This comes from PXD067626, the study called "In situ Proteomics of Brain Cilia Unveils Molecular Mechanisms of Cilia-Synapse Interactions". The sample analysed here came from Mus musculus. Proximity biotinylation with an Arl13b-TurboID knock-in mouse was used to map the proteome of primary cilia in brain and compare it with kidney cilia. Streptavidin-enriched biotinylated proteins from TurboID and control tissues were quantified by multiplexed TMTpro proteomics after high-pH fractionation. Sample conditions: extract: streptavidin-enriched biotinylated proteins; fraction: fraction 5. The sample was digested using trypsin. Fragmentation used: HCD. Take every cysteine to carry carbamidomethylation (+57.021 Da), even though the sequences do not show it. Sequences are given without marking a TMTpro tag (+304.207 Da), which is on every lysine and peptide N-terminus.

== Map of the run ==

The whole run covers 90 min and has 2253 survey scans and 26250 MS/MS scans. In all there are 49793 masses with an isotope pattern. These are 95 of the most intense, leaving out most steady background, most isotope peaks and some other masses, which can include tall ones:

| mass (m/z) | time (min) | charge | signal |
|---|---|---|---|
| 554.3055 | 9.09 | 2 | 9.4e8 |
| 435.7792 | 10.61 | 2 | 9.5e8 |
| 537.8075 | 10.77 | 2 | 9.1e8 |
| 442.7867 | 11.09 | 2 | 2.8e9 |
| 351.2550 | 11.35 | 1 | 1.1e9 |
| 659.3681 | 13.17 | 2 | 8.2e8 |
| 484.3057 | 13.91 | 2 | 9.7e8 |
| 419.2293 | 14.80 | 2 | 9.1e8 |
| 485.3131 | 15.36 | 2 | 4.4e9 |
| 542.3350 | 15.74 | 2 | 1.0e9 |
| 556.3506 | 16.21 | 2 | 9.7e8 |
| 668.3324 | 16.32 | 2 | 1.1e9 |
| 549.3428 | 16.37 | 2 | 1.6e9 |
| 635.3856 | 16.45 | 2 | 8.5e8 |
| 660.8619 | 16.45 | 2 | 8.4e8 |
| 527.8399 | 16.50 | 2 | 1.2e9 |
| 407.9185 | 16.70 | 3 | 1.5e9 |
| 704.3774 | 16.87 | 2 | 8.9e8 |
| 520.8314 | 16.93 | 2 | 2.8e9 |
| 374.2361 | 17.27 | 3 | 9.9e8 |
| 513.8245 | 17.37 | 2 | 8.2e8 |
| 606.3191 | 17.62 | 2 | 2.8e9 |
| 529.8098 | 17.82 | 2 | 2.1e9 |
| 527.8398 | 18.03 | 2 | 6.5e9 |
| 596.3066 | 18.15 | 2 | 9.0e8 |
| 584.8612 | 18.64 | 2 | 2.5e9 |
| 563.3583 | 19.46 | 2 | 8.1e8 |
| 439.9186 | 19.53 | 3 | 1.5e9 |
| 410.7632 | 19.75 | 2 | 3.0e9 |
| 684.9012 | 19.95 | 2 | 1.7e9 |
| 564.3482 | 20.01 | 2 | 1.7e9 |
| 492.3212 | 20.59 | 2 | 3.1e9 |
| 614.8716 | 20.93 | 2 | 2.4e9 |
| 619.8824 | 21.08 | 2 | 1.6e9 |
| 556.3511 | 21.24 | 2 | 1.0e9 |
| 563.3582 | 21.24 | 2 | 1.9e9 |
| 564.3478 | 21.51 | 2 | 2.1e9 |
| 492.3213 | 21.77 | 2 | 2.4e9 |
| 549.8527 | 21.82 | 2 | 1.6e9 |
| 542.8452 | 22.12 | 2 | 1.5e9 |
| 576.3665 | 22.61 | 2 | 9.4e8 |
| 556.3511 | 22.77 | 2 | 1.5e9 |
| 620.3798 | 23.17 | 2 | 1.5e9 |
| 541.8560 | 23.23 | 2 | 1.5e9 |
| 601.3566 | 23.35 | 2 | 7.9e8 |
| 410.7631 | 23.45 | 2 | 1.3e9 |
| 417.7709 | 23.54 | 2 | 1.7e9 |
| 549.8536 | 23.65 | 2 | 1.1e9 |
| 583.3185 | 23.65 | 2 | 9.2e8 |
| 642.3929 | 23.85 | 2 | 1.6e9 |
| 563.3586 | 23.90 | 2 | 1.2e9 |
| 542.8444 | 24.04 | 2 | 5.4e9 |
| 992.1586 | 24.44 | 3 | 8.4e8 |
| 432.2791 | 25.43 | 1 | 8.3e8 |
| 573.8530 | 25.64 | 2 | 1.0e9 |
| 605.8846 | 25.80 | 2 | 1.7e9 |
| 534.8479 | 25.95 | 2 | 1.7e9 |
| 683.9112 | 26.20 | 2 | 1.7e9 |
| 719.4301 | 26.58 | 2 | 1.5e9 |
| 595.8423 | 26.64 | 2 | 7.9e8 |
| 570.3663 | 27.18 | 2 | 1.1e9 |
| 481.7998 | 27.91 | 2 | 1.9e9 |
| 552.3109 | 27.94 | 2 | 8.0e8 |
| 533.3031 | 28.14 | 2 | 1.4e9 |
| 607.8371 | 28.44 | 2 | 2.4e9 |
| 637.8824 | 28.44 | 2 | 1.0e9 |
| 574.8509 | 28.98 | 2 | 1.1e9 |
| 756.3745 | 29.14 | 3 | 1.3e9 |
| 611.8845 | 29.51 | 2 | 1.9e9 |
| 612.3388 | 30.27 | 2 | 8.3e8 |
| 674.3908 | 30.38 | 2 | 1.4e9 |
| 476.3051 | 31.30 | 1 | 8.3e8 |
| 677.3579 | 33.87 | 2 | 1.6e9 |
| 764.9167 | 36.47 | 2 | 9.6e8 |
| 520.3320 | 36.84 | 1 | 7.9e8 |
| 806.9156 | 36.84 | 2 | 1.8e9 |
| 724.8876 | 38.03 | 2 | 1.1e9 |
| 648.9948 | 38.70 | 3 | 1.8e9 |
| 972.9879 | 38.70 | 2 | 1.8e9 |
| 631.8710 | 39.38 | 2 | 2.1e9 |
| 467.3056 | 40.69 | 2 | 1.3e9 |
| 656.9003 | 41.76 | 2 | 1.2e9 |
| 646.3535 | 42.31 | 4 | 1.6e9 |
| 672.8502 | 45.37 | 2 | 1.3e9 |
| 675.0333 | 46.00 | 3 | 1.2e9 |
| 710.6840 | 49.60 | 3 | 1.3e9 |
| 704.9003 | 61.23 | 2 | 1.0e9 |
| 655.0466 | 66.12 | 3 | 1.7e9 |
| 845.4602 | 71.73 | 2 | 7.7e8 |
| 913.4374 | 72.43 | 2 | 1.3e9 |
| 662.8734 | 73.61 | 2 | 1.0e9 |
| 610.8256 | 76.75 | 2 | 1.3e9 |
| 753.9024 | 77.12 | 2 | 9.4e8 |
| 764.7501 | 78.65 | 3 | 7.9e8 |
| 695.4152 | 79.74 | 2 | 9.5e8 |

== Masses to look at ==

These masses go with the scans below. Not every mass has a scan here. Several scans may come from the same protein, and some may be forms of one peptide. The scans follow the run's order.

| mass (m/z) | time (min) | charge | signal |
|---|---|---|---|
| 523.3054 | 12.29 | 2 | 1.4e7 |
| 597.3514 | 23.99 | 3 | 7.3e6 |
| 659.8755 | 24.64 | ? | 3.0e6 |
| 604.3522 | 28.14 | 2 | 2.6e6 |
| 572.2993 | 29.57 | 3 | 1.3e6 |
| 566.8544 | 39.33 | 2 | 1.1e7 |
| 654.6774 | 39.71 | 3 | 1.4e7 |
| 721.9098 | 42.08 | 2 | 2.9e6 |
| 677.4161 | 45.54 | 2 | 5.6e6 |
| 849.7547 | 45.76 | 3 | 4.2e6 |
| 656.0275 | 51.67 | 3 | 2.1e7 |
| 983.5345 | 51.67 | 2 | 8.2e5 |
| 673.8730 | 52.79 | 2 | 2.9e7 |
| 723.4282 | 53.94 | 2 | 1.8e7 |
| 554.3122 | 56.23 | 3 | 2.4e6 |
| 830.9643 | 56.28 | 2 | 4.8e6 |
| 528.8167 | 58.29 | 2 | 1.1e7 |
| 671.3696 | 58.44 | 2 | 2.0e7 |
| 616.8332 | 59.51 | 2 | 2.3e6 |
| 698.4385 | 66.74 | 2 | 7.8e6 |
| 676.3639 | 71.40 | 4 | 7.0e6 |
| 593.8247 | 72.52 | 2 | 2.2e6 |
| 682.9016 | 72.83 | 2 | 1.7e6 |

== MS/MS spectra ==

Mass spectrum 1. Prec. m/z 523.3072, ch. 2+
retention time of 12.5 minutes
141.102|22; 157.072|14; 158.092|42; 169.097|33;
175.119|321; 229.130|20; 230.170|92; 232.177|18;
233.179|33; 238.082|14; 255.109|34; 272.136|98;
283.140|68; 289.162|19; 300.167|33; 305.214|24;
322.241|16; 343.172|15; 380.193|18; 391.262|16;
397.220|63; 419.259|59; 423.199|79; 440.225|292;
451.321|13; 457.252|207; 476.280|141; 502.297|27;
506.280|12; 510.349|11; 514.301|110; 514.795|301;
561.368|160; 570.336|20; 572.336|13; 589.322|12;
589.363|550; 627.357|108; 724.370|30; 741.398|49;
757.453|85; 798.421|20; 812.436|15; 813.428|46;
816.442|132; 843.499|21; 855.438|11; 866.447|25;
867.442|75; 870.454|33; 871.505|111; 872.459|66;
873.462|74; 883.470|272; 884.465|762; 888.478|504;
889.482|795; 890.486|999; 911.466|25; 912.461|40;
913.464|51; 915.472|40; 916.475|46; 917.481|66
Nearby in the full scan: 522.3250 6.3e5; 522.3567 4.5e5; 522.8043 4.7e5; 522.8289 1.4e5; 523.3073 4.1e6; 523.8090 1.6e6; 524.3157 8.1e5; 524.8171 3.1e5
Identified fragments:
y1 +R	175.119
y2 +N	289.162
y4 +PA	457.252
y4 2+	229.130
y5 +I	570.336
y6 +G	627.357
b1 +N	419.259
b2 +G	476.280
b3 +I	589.363
b5 +PA	757.453
y1-NH3	158.092
y2-NH3	272.136
y3-NH3	343.172
y4-NH3	440.225
b3-NH3	572.336
a1	391.262
a3	561.368
precursor-H2O 2+	514.301
precursor-NH3 2+	514.795
internal-PAN	283.140
tag ion	305.214
Sequence: NGIPANR
Reliability: 99%
Also possible: none in contention
Protein: Acyl-protein thioesterase 2 (Lypla2, Q9WTL7)

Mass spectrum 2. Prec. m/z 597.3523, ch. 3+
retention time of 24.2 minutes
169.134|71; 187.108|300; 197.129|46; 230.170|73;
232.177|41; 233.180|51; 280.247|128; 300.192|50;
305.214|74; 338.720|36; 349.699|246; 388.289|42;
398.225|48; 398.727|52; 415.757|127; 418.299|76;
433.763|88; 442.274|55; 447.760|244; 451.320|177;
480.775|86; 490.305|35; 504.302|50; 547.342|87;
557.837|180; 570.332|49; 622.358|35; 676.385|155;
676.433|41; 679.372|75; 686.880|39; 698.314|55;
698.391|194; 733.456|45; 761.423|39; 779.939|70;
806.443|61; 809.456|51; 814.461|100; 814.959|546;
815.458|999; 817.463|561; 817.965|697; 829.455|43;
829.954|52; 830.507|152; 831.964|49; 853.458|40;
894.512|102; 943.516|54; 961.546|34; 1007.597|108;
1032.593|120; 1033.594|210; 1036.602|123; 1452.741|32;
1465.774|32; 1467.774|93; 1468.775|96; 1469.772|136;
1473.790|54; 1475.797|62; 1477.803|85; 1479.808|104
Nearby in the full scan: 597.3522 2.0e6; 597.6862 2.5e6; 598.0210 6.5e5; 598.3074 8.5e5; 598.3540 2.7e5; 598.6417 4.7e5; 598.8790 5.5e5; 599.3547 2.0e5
Identified fragments:
y1 +K	451.320
y3 +PQ	676.433
y3 2+	338.720
y4 +G	733.456
y5 +P	830.507
y5 2+	415.757
y7 2+ +QR	557.837
y8 2+ +E	622.358
y9 2+ +E	686.880
b1 +L	418.299
b2 +E	547.342
b3 +E	676.385
b5 2+ +QR	480.775
b5-NH3	943.516
tag ion	305.214
Sequence: LEEQRPGPQK
Reliability: 99%
Also possible: none in contention
Protein: Rap1 GTPase-activating protein 2 (Rap1gap2, Q5SVL6)

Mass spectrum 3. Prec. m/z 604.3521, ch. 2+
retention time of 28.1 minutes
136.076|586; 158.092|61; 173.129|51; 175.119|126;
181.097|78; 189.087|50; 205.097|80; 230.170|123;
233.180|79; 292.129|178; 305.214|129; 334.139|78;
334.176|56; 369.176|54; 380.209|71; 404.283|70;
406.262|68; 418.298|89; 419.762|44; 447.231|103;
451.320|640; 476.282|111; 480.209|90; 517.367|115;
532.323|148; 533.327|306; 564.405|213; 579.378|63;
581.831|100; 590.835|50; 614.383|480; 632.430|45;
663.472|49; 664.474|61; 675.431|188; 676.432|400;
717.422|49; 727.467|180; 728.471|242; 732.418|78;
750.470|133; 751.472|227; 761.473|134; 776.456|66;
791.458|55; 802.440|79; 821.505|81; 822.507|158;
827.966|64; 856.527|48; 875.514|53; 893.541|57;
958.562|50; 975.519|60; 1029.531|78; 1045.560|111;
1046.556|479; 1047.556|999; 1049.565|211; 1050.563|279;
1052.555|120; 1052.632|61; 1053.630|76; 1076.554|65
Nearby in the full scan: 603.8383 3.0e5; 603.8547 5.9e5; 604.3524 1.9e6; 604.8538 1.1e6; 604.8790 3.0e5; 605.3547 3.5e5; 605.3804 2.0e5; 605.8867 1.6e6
Identified fragments:
y1 +R	175.119
y4 +NTG	447.231
y7 +LLE	802.440
b1 +T	406.262
b3 +LL	632.430
b4 +E	761.473
b5 +N	875.514
y1-NH3	158.092
tag ion	305.214
Sequence: TLLENTGR
Reliability: 90%
Also possible: none in contention
Protein: a variant or close relative of Transportin-2 (Tnpo2, Q99LG2)

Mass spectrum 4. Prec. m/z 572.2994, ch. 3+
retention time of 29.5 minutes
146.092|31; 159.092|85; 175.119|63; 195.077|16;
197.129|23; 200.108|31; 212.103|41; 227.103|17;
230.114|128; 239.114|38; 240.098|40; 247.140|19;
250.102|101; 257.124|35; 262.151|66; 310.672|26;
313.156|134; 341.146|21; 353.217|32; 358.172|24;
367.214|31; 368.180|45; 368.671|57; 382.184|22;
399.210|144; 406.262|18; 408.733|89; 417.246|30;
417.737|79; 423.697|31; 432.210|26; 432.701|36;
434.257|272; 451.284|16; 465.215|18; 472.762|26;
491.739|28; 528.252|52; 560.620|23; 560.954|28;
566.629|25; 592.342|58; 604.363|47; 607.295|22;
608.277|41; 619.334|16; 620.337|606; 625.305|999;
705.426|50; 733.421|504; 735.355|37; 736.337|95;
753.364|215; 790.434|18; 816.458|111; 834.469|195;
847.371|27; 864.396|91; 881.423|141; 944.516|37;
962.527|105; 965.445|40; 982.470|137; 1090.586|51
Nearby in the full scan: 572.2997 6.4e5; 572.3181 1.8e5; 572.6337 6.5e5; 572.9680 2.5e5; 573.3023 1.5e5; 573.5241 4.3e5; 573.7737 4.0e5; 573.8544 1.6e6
Identified fragments:
y1 +R	175.119
y2 +S	262.151
y3 +H	399.210
y3 2+	200.108
y4 +E	528.252
y5 +P	625.305
y5 2+	313.156
y6 +Q	753.364
y7 +Q	881.423
y8 +T	982.470
y8 2+	491.739
b1 +E	434.257
b2 +W	620.337
b3 +L	733.421
b4 +T	834.469
b5 +Q	962.527
b6 +Q	1090.586
y3-NH3	382.184
y5-H2O	607.295
y5-NH3	608.277
y6-H2O	735.355
y6-NH3	736.337
y6-H2O 2+	368.180
y6-NH3 2+	368.671
y7-NH3	864.396
y7-H2O 2+	432.210
y7-NH3 2+	432.701
y8-NH3	965.445
b4-H2O	816.458
b5-H2O	944.516
a1	406.262
a2	592.342
a3	705.426
precursor-NH3 3+	566.629
internal-TQ-H2O	212.103
internal-PE	227.103
internal-TQ	230.114
internal-QQ	257.124
internal-TQQ	358.172
Imm-W	159.092
Sequence: EWLTQQPEHSR
Reliability: 99%
Also possible: none in contention
Protein: ATP-dependent RNA helicase SUPV3L1, mitochondrial (Supv3l1, Q80YD1)

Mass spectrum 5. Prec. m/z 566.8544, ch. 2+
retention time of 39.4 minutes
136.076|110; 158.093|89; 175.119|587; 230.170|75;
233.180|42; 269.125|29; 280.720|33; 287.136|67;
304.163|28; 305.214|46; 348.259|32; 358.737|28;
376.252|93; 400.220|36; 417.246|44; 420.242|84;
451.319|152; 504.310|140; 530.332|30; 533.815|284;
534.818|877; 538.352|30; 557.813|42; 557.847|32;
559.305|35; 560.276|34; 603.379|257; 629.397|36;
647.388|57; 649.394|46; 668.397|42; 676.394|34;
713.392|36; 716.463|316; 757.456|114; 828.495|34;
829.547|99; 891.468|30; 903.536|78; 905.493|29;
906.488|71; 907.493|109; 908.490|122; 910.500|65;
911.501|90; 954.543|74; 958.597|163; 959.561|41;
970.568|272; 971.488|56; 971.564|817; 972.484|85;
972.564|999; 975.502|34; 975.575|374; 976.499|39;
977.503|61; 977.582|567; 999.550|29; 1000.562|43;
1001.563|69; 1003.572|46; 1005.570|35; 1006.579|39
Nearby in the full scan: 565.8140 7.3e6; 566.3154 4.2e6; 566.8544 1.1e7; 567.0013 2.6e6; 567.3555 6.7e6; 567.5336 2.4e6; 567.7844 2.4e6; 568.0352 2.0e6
Identified fragments:
y1 +R	175.119
y2 +E	304.163
y3 +L	417.246
y4 +L	530.332
y5 +V	629.397
y6 +Q	757.456
b1 +A	376.252
b2 +Q	504.310
b3 +V	603.379
b4 +L	716.463
b5 +L	829.547
b6 +E	958.597
y1-NH3	158.093
y2-NH3	287.136
y3-NH3	400.220
a1	348.259
precursor-H2O 2+	557.847
tag ion	305.214
Sequence: AQVLLER
Reliability: 99%
Also possible: none in contention
Protein: Threonine synthase-like 1 (Thnsl1, Q8BH55)

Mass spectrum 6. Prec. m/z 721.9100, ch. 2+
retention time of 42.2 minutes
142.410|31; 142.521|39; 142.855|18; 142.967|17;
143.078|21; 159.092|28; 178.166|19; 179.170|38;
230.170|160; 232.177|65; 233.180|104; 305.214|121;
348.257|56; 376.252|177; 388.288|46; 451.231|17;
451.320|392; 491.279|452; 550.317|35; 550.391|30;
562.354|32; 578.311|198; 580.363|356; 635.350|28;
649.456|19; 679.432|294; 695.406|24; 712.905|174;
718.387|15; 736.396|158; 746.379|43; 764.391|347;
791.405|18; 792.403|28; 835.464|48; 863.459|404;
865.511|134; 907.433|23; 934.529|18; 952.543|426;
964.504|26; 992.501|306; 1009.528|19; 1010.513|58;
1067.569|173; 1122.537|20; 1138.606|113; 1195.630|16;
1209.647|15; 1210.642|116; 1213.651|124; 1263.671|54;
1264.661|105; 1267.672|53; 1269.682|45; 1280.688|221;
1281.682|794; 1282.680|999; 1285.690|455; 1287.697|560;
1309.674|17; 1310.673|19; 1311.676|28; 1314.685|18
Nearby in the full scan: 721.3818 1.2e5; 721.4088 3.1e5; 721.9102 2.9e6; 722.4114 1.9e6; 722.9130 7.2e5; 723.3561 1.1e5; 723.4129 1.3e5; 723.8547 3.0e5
Identified fragments:
y1 +K	451.320
y2 +E	580.363
y3 +V	679.432
y4 +W	865.511
y5 +S	952.543
y6 +D	1067.569
b1 +A	376.252
b2 +D	491.279
b3 +S	578.311
b4 +W	764.391
b5 +V	863.459
b6 +E	992.501
y2-H2O	562.354
y5-H2O	934.529
b4-H2O	746.379
a1	348.257
a3	550.317
a4	736.396
a5	835.464
a6	964.504
precursor-H2O 2+	712.905
Imm-W	159.092
tag ion	305.214
Sequence: ADSWVEK
Reliability: 99%
Also possible: none in contention
Protein: Cell cycle and apoptosis regulator protein 2 (Ccar2, Q8VDP4)

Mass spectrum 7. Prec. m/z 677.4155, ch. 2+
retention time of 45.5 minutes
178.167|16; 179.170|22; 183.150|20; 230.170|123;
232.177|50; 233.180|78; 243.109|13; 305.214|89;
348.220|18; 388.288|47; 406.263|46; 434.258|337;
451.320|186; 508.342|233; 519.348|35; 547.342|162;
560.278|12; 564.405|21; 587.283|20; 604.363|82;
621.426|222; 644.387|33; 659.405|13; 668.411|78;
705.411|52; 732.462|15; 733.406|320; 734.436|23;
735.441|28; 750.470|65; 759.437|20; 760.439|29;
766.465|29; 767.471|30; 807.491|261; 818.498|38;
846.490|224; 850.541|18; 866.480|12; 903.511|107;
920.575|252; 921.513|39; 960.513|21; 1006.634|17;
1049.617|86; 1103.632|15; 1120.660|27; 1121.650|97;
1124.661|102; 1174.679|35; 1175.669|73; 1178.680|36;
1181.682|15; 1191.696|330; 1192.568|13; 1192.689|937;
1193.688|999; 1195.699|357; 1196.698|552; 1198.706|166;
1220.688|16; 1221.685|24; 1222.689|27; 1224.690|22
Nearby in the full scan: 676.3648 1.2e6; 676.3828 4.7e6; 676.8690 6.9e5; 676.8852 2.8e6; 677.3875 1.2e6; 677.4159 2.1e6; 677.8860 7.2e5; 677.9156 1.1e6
Identified fragments:
y1 +K	451.320
y2 +G	508.342
y3 +L	621.426
y4 +E	750.470
y5 +G	807.491
y6 +L	920.575
b1 +E	434.258
b2 +L	547.342
b3 +G	604.363
b4 +E	733.406
b5 +L	846.490
b6 +G	903.511
y4-H2O	732.462
a1	406.263
a2	519.348
a4	705.411
a5	818.498
precursor-H2O 2+	668.411
tag ion	305.214
Sequence: ELGELGK
Reliability: 99%
Also possible: none in contention
Protein: V-type proton ATPase 116 kDa subunit a 1 (Atp6v0a1, Q9Z1G4)

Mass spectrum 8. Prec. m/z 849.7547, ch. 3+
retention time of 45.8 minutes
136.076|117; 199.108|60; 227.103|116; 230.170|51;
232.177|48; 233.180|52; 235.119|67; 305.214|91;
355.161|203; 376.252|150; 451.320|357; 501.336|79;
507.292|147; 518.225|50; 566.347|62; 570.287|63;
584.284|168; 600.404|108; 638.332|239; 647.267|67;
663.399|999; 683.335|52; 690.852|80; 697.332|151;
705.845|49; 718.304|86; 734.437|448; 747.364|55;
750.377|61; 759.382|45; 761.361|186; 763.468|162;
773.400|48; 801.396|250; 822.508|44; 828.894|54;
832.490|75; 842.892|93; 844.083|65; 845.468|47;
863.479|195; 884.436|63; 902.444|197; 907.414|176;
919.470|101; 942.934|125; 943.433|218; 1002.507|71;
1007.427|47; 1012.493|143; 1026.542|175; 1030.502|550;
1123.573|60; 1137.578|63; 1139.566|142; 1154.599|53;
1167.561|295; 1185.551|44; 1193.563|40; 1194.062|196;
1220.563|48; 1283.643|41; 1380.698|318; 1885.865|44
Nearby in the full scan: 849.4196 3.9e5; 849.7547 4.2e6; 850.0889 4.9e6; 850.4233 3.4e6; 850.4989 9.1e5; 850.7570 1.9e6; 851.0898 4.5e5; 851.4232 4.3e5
Identified fragments:
y1 +K	451.320
y2 +D	566.347
y3 +P	663.399
y4 +A	734.437
y5 +E	863.479
y6 +Y	1026.542
y7 +Q	1154.599
y8 +E	1283.643
y9 +P	1380.698
y9 2+	690.852
y10 2+ +H	759.382
b1 +A	376.252
b2 +M	507.292
b3 +M	638.332
b4 +Y	801.396
b5 +T	902.444
b6 +Q	1030.502
b7 +H	1167.561
b7 2+	584.284
b9 2+ +PE	697.332
b10 2+ +Q	761.361
b11 2+ +Y	842.892
b12 2+ +E	907.414
b13 2+ +A	942.934
y5-H2O	845.468
y7-NH3	1137.578
y10-H2O 2+	750.377
b5-H2O	884.436
b6-H2O	1012.493
a4	773.400
a6	1002.507
a7	1139.566
precursor-NH3 3+	844.083
internal-PE-CO	199.108
internal-PE	227.103
internal-HP	235.119
internal-PEQ	355.161
internal-PEQY	518.225
internal-PEQYE	647.267
internal-PEQYEA	718.304
Imm-Y	136.076
tag ion	305.214
b13 2+ isotope	943.433
Sequence: AMMYTQHPEQYEAPDK
Reliability: 99%
Also possible: none in contention
Protein: Transportin-2 (Tnpo2, Q99LG2)

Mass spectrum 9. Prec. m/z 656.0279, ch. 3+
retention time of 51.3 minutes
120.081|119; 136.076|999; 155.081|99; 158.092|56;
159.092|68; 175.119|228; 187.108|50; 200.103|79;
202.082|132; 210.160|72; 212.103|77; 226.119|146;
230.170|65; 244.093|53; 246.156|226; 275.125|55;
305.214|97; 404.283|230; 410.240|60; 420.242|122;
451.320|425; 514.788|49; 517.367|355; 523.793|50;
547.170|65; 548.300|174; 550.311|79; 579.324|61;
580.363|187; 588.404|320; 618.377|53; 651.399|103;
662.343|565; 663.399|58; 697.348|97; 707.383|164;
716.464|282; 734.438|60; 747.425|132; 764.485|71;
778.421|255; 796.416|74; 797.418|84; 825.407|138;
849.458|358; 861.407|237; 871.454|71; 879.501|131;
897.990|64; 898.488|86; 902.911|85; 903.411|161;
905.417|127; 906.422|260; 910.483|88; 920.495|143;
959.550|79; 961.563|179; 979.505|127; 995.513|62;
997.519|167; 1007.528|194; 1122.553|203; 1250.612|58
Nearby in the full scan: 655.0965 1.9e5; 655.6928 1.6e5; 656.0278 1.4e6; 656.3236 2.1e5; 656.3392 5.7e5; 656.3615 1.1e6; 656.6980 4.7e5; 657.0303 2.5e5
Identified fragments:
y1 +R	175.119
y4 +QYI	579.324
y5 +Q	707.383
y6 +A	778.421
y7 +A	849.458
y8 +A	920.495
y9 +S	1007.528
y10 +D	1122.553
y11 +Q	1250.612
b1 +V	404.283
b2 +L	517.367
b3 +A	588.404
b4 +Q	716.464
b6 +QD	959.550
y1-NH3	158.092
internal-AQ	200.103
internal-QD	244.093
Imm-Y	136.076
tag ion	305.214
Sequence: VLAQQDSAAAQQYIR
Reliability: 99%
Also possible: none in contention
Protein: TBC1 domain family, member 19 (Tbc1d19, Q8VDV7)

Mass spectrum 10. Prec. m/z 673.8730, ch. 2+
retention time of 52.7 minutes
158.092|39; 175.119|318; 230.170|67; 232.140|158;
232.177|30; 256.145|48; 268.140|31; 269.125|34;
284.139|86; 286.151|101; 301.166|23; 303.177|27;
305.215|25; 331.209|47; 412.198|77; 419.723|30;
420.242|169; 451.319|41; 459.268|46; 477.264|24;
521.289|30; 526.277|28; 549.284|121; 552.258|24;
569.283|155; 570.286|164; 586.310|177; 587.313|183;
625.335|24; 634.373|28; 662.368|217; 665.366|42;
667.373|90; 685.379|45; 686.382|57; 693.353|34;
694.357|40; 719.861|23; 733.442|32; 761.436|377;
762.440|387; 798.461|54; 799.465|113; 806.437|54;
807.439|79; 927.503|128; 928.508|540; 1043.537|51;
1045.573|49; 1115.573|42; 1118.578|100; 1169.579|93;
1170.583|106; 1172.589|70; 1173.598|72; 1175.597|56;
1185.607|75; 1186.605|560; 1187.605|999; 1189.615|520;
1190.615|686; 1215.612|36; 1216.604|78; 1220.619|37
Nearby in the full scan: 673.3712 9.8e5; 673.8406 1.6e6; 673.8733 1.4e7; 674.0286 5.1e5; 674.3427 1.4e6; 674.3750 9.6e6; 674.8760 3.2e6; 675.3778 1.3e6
Identified fragments:
y1 +R	175.119
y2 +Q	303.177
y4 +PW	586.310
y5 +V	685.379
y6 +I	798.461
y7 +E	927.503
b1 +D	420.242
b2 +E	549.284
b3 +I	662.368
b4 +V	761.436
y1-NH3	158.092
y2-NH3	286.151
y4-NH3	569.283
a2	521.289
a3	634.373
a4	733.442
precursor-NH3 2+	665.366
internal-PWQ	412.198
tag ion	305.215
Sequence: DEIVPWQR
Reliability: 99%
Also possible: none in contention
Protein: Palmitoyl-protein thioesterase ABHD10, mitochondrial (Abhd10, Q6PE15)

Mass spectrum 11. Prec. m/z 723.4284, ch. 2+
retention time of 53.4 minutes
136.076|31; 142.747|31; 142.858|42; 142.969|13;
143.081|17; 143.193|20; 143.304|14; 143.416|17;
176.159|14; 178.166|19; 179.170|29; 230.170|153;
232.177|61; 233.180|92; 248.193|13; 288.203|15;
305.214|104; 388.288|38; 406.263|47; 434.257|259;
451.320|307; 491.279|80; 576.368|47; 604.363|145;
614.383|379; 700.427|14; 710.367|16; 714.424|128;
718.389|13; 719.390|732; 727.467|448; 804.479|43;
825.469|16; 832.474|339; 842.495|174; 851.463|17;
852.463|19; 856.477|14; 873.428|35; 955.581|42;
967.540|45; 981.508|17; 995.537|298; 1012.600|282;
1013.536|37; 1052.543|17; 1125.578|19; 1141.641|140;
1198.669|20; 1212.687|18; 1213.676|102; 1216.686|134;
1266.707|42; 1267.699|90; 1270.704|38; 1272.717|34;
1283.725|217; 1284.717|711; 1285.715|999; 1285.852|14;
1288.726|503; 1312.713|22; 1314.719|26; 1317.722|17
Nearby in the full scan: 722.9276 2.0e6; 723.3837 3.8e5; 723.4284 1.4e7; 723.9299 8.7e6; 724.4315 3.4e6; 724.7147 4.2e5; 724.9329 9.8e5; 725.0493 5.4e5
Identified fragments:
y1 +K	451.320
y2 +Y	614.383
y3 +I	727.467
y4 +D	842.495
y5 +L	955.581
y6 +G	1012.600
b1 +E	434.257
b2 +G	491.279
b3 +L	604.363
b4 +D	719.390
b5 +I	832.474
b6 +Y	995.537
y4-NH3	825.469
a1	406.263
a3	576.368
a5	804.479
a6	967.540
precursor-H2O 2+	714.424
Imm-Y	136.076
tag ion	305.214
Sequence: EGLDIYK
Reliability: 99%
Also possible: none in contention
Protein: Phosphatidylinositol-binding clathrin assembly protein (Picalm, Q7M6Y3)

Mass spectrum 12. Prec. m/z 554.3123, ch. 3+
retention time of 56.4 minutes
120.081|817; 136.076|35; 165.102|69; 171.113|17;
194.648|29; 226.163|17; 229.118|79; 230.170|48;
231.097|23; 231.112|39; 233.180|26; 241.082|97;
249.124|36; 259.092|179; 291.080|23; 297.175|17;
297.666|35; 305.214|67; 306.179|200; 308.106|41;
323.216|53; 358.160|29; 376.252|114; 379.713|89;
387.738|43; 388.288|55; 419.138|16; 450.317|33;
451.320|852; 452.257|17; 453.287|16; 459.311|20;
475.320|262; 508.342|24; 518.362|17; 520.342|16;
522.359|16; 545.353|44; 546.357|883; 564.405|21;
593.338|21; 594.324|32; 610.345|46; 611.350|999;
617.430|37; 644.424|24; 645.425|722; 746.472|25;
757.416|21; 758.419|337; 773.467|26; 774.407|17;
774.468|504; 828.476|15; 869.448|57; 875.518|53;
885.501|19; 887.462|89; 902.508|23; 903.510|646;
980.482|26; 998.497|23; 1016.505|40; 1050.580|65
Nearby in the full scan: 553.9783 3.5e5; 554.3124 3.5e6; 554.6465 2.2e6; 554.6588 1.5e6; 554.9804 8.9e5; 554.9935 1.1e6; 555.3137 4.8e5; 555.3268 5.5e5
Identified fragments:
y1 +K	451.320
y1 2+	226.163
y2 +C	611.350
y2 2+	306.179
y3 +F	758.419
y3 2+	379.713
y4 +E	887.462
y5 +E	1016.505
b1 +A	376.252
b2 +V	475.320
b3 +A	546.357
b4 +V	645.425
b5 +E	774.468
b6 +E	903.510
b7 +F	1050.580
y2-H2O	593.338
y2-NH3	594.324
y2-NH3 2+	297.666
y4-H2O	869.448
y5-H2O	998.497
b6-H2O	885.501
a3	518.362
a4	617.430
a5	746.472
a6	875.518
internal-VA	171.113
internal-VE	229.118
internal-EE-CO	231.097
internal-EE-H2O	241.082
internal-EE	259.092
internal-FC	308.106
internal-VEE	358.160
Imm-F	120.081
tag ion	305.214
Sequence: AVAVEEFCK
Reliability: 99%
Also possible: none in contention
Protein: Palmitoyl-protein thioesterase ABHD10, mitochondrial (Abhd10, Q6PE15)

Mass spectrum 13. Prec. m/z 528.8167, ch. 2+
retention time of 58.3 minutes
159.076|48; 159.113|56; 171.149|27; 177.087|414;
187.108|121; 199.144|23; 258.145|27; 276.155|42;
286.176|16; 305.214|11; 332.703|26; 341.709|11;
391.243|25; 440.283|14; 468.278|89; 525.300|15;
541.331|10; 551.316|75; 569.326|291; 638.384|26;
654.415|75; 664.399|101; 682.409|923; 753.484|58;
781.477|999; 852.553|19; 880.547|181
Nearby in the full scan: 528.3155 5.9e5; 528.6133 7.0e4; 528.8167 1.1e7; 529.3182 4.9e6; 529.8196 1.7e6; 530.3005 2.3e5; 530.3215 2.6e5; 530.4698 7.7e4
Identified fragments:
y2 +SA	177.087
y3 +V	276.155
b1 +Y	468.278
b2 +T	569.326
b3 +I	682.409
b4 +V	781.477
b5 +V	880.547
y2-H2O	159.076
y3-H2O	258.145
b2-H2O	551.316
b3-H2O	664.399
a1	440.283
a2	541.331
a3	654.415
a4	753.484
a5	852.553
internal-VS-CO	159.113
internal-VV-CO	171.149
internal-VS	187.108
internal-VV	199.144
internal-VVS	286.176
tag ion	305.214
Sequence: YTIVVSA
Reliability: 98%
Also possible: none in contention
Protein: ATP synthase F(1) complex subunit alpha, mitochondrial (Atp5f1a, Q03265)

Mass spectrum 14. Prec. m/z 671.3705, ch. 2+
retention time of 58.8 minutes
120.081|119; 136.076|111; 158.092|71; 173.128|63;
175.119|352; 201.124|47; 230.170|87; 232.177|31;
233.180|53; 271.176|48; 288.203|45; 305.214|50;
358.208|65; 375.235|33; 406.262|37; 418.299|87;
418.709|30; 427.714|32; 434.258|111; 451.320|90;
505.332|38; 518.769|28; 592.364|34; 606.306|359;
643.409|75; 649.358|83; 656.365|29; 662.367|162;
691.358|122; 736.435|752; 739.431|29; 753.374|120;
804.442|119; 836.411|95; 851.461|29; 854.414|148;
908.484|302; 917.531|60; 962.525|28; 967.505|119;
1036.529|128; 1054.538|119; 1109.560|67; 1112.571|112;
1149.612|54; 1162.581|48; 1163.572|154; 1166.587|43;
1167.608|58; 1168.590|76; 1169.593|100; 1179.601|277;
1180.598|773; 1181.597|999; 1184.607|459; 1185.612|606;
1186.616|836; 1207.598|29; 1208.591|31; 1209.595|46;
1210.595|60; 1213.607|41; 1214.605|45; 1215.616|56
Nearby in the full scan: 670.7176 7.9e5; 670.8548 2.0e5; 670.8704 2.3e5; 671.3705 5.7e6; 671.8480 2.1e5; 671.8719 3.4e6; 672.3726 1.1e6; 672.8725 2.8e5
Identified fragments:
y1 +R	175.119
y2 +L	288.203
y3 +S	375.235
y6 +FTL	736.435
y7 +D	851.461
y8 +G	908.484
b1 +E	434.258
b3 +GD	606.306
b4 +F	753.374
b5 +T	854.414
b6 +L	967.505
b7 +S	1054.538
y1-NH3	158.092
y2-NH3	271.176
y3-NH3	358.208
b5-H2O	836.411
b7-H2O	1036.529
b8-H2O	1149.612
a1	406.262
precursor-H2O 2+	662.367
Imm-F	120.081
tag ion	305.214
Sequence: EGDFTLSLR
Reliability: 99%
Also possible: none in contention
Protein: Tripartite motif-containing protein 2 (Trim2, Q9ESN6)

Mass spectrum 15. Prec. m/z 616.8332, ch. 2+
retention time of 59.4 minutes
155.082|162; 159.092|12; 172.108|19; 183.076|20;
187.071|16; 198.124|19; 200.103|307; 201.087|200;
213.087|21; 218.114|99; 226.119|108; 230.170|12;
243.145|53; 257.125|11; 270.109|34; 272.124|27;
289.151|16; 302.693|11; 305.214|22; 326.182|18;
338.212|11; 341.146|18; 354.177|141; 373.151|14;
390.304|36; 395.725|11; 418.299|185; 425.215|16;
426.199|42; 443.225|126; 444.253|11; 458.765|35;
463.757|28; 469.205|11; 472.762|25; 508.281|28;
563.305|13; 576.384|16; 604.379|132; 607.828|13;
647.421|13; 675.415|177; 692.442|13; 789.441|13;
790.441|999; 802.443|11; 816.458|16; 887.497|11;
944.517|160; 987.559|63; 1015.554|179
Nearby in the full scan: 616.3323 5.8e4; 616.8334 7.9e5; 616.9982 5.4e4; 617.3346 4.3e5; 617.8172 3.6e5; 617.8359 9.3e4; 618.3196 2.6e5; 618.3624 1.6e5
Identified fragments:
y2 +QA	218.114
y3 +A	289.151
y5 +PG	443.225
b1 +L	418.299
b2 +W	604.379
b3 +A	675.415
b4 +D	790.441
b5 +P	887.497
b6 +G	944.517
b7 +A	1015.554
y2-H2O	200.103
y2-NH3	201.087
y3-NH3	272.124
y5-NH3	426.199
a1	390.304
a2	576.384
a3	647.421
a7	987.559
precursor-H2O 2+	607.828
internal-PG	155.082
internal-AD	187.071
internal-DP	213.087
internal-PGA	226.119
internal-GAQ	257.125
internal-DPG	270.109
internal-ADPG	341.146
internal-PGAQ	354.177
internal-WAD	373.151
Imm-W	159.092
tag ion	305.214
Sequence: LWADPGAQA
Reliability: 99%
Also possible: none in contention
Protein: Guanine nucleotide-binding protein G(z) subunit alpha (Gnaz, O70443)

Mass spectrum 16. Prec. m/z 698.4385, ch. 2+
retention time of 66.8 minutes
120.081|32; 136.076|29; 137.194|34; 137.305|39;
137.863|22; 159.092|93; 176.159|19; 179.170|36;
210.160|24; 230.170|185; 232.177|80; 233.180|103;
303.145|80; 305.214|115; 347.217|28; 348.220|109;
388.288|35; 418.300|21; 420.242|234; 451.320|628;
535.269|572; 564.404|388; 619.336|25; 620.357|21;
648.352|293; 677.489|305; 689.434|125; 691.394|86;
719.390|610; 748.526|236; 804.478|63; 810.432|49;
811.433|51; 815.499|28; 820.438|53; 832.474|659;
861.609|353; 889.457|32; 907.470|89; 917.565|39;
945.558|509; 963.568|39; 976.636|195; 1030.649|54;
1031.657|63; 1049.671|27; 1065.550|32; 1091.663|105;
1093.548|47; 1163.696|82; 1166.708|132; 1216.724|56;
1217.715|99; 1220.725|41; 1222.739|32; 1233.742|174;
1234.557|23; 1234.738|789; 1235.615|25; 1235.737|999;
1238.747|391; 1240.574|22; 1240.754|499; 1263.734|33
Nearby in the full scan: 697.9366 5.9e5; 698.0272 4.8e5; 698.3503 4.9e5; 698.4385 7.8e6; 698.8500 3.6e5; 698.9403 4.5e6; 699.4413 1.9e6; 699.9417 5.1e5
Identified fragments:
y1 +K	451.320
y2 +L	564.404
y3 +L	677.489
y4 +A	748.526
y5 +L	861.609
y6 +D	976.636
b1 +D	420.242
b2 +D	535.269
b3 +L	648.352
b4 +A	719.390
b5 +L	832.474
b6 +L	945.558
a3	620.357
a4	691.394
a5	804.478
a6	917.565
precursor-H2O 2+	689.434
tag ion	305.214
Sequence: DDLALLK
Reliability: 80%
Also possible: DDIALLK (10%); DDIAILK (10%)
Mass alone cannot separate the I and L versions.
Protein: ATP-dependent RNA helicase SUPV3L1, mitochondrial (Supv3l1, Q80YD1) (or a close relative)

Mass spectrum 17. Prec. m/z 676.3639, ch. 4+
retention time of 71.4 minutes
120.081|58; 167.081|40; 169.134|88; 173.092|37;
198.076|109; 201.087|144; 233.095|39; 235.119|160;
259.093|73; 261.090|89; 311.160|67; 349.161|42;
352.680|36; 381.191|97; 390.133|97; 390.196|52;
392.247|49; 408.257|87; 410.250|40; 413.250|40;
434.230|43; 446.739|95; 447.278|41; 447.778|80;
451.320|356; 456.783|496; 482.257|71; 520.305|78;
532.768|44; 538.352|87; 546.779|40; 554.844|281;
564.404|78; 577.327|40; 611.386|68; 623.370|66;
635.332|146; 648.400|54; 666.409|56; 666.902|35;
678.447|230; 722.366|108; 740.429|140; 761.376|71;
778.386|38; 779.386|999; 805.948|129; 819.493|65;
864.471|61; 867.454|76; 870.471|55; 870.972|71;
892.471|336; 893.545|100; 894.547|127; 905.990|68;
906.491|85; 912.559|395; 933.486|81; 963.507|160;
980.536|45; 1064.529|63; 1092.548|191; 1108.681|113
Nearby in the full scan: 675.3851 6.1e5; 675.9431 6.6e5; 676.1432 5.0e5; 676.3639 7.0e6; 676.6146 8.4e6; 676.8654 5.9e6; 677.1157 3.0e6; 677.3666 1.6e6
Identified fragments:
y1 +K	451.320
y2 +I	564.404
y3 +N	678.447
y4 2+ +H	408.257
y5 +P	912.559
y5 2+	456.783
y7 +PV	1108.681
y7 2+	554.844
y8 2+ +L	611.386
y10 2+ +EE	740.429
y11 2+ +M	805.948
y12 2+ +E	870.471
y13 2+ +A	905.990
b1 +S	392.247
b2 +Q	520.305
b3 +D	635.332
b4 +S	722.366
b5 +G	779.386
b6 +I	892.471
b7 +A	963.507
b8 +E	1092.548
y9-H2O 2+	666.902
b5-H2O	761.376
a6	864.471
internal-AE-CO	173.092
internal-AE	201.087
internal-EM-CO	233.095
internal-PH	235.119
internal-EE	259.093
internal-EM	261.090
internal-PHN	349.161
internal-EME	390.133
y12 2+ isotope	870.972
y13 2+ isotope	906.491
Sequence: SQDSGIAEMEELPVPHNIK
Reliability: 99%
Also possible: none in contention
Protein: Phytanoyl-CoA hydroxylase-interacting protein-like (Phyhipl, Q8BGT8)

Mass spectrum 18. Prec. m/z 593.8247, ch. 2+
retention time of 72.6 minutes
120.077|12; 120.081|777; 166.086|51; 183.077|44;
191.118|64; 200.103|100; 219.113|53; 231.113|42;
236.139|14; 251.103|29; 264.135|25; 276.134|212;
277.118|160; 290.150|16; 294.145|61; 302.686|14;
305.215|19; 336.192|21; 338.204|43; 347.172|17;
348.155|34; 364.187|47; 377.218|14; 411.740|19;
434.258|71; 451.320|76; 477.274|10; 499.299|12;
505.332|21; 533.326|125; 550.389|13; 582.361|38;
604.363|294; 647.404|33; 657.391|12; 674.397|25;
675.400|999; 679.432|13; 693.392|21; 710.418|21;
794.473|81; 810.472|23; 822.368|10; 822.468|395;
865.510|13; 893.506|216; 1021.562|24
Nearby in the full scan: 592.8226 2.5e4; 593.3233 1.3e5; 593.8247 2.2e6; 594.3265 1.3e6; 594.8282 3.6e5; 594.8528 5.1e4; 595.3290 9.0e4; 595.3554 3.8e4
Identified fragments:
y1 +F	166.086
y2 +Q	294.145
b1 +E	434.258
b2 +V	533.326
b3 +A	604.363
b4 +A	675.400
b5 +F	822.468
b6 +A	893.506
b7 +Q	1021.562
y2-H2O	276.134
y2-NH3	277.118
y3-H2O	347.172
y3-NH3	348.155
b4-H2O	657.391
a2	505.332
a4	647.404
a5	794.473
a6	865.510
internal-AF-CO	191.118
internal-AQ	200.103
internal-AF	219.113
internal-AAF	290.150
Imm-F	120.081
tag ion	305.215
Sequence: EVAAFAQF
Reliability: 99%
Also possible: none in contention
Protein: ATP synthase F(1) complex subunit alpha, mitochondrial (Atp5f1a, Q03265)

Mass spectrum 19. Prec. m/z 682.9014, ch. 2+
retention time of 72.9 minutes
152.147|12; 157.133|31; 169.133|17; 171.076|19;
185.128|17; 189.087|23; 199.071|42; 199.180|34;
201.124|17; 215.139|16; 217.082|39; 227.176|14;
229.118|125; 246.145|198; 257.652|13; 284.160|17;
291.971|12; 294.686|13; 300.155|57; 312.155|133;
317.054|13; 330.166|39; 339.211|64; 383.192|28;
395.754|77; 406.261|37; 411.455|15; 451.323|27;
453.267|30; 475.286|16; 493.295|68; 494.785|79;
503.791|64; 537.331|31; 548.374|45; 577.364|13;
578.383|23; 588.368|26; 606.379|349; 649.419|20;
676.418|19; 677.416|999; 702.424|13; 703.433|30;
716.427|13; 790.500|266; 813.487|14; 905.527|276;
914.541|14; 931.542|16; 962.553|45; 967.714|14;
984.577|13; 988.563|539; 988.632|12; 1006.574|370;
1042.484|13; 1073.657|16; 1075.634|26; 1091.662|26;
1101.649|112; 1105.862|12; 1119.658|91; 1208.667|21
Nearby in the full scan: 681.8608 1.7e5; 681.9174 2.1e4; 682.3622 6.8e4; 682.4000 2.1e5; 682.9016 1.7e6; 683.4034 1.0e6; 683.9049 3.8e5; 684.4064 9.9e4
Identified fragments:
y2 +IN	246.145
b1 +T	406.261
b2 +S	493.295
b3 +I	606.379
b4 +A	677.416
b5 +I	790.500
b6 +D	905.527
b7 +T	1006.574
b8 +I	1119.658
y2-NH3	229.118
b2-H2O	475.286
b3-H2O	588.368
b7-H2O	988.563
b8-H2O	1101.649
a3	578.383
a4	649.419
a8	1091.662
internal-IA-CO	157.133
internal-IA	185.128
internal-DT-CO	189.087
internal-DT-H2O	199.071
internal-II-CO	199.180
internal-SI	201.124
internal-TI	215.139
internal-DT	217.082
internal-II	227.176
internal-AID	300.155
internal-IDT-H2O	312.155
internal-IDT	330.166
Sequence: TSIAIDTIIN
Reliability: 99%
Also possible: none in contention
Protein: ATP synthase F(1) complex subunit alpha, mitochondrial (Atp5f1a, Q03265)

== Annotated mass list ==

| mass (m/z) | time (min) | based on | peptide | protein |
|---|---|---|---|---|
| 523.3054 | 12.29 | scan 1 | NGIPANR | Lypla2 |
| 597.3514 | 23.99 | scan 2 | LEEQRPGPQK | Rap1gap2 |
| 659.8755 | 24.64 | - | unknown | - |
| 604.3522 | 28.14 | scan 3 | TLLENTGR | a variant or close relative of Tnpo2 |
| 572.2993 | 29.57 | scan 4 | EWLTQQPEHSR | Supv3l1 |
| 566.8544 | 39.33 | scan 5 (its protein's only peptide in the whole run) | AQVLLER | Thnsl1 (rests on one peptide) |
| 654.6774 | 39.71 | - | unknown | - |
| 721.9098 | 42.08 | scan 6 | ADSWVEK | Ccar2 |
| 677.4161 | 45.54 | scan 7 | ELGELGK | Atp6v0a1 |
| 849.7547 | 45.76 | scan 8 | AMMYTQHPEQYEAPDK | Tnpo2 |
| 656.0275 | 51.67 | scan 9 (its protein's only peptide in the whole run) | VLAQQDSAAAQQYIR | Tbc1d19 (rests on one peptide) |
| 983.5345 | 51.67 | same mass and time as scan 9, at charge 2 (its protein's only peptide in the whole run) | VLAQQDSAAAQQYIR | Tbc1d19 (rests on one peptide) |
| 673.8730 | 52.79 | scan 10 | DEIVPWQR | Abhd10 |
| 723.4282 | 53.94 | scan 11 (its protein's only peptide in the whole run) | EGLDIYK | Picalm (rests on one peptide) |
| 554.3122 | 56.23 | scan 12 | AVAVEEFCK | Abhd10 |
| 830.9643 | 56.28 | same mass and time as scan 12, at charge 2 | AVAVEEFCK | Abhd10 |
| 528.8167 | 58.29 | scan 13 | YTIVVSA | Atp5f1a |
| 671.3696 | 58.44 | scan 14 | EGDFTLSLR | Trim2 |
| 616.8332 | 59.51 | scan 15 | LWADPGAQA | Gnaz |
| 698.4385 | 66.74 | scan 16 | DDLALLK (I or L uncertain) | Supv3l1 (or a close relative) |
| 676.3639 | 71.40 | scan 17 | SQDSGIAEMEELPVPHNIK | Phyhipl |
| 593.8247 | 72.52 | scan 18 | EVAAFAQF | Atp5f1a |
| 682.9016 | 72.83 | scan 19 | TSIAIDTIIN | Atp5f1a |

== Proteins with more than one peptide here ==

- Scans 3 and 8: 2 peptides of Transportin-2 (Tnpo2, Q99LG2) or of its close relatives.
- Scans 4 and 16: 2 peptides of ATP-dependent RNA helicase SUPV3L1, mitochondrial (Supv3l1, Q80YD1). These scans cover residues 489-495 and 754-764 of its 779 residues. 1 of the peptides could also come from a close relative.
- Scans 10 and 12: 2 peptides of Palmitoyl-protein thioesterase ABHD10, mitochondrial (Abhd10, Q6PE15). These scans cover residues 84-92 and 240-247 of its 297 residues.
- Scans 13, 18 and 19: 3 peptides of ATP synthase F(1) complex subunit alpha, mitochondrial (Atp5f1a, Q03265). These scans cover residues 219-228, 271-277 and 442-449 of its 553 residues.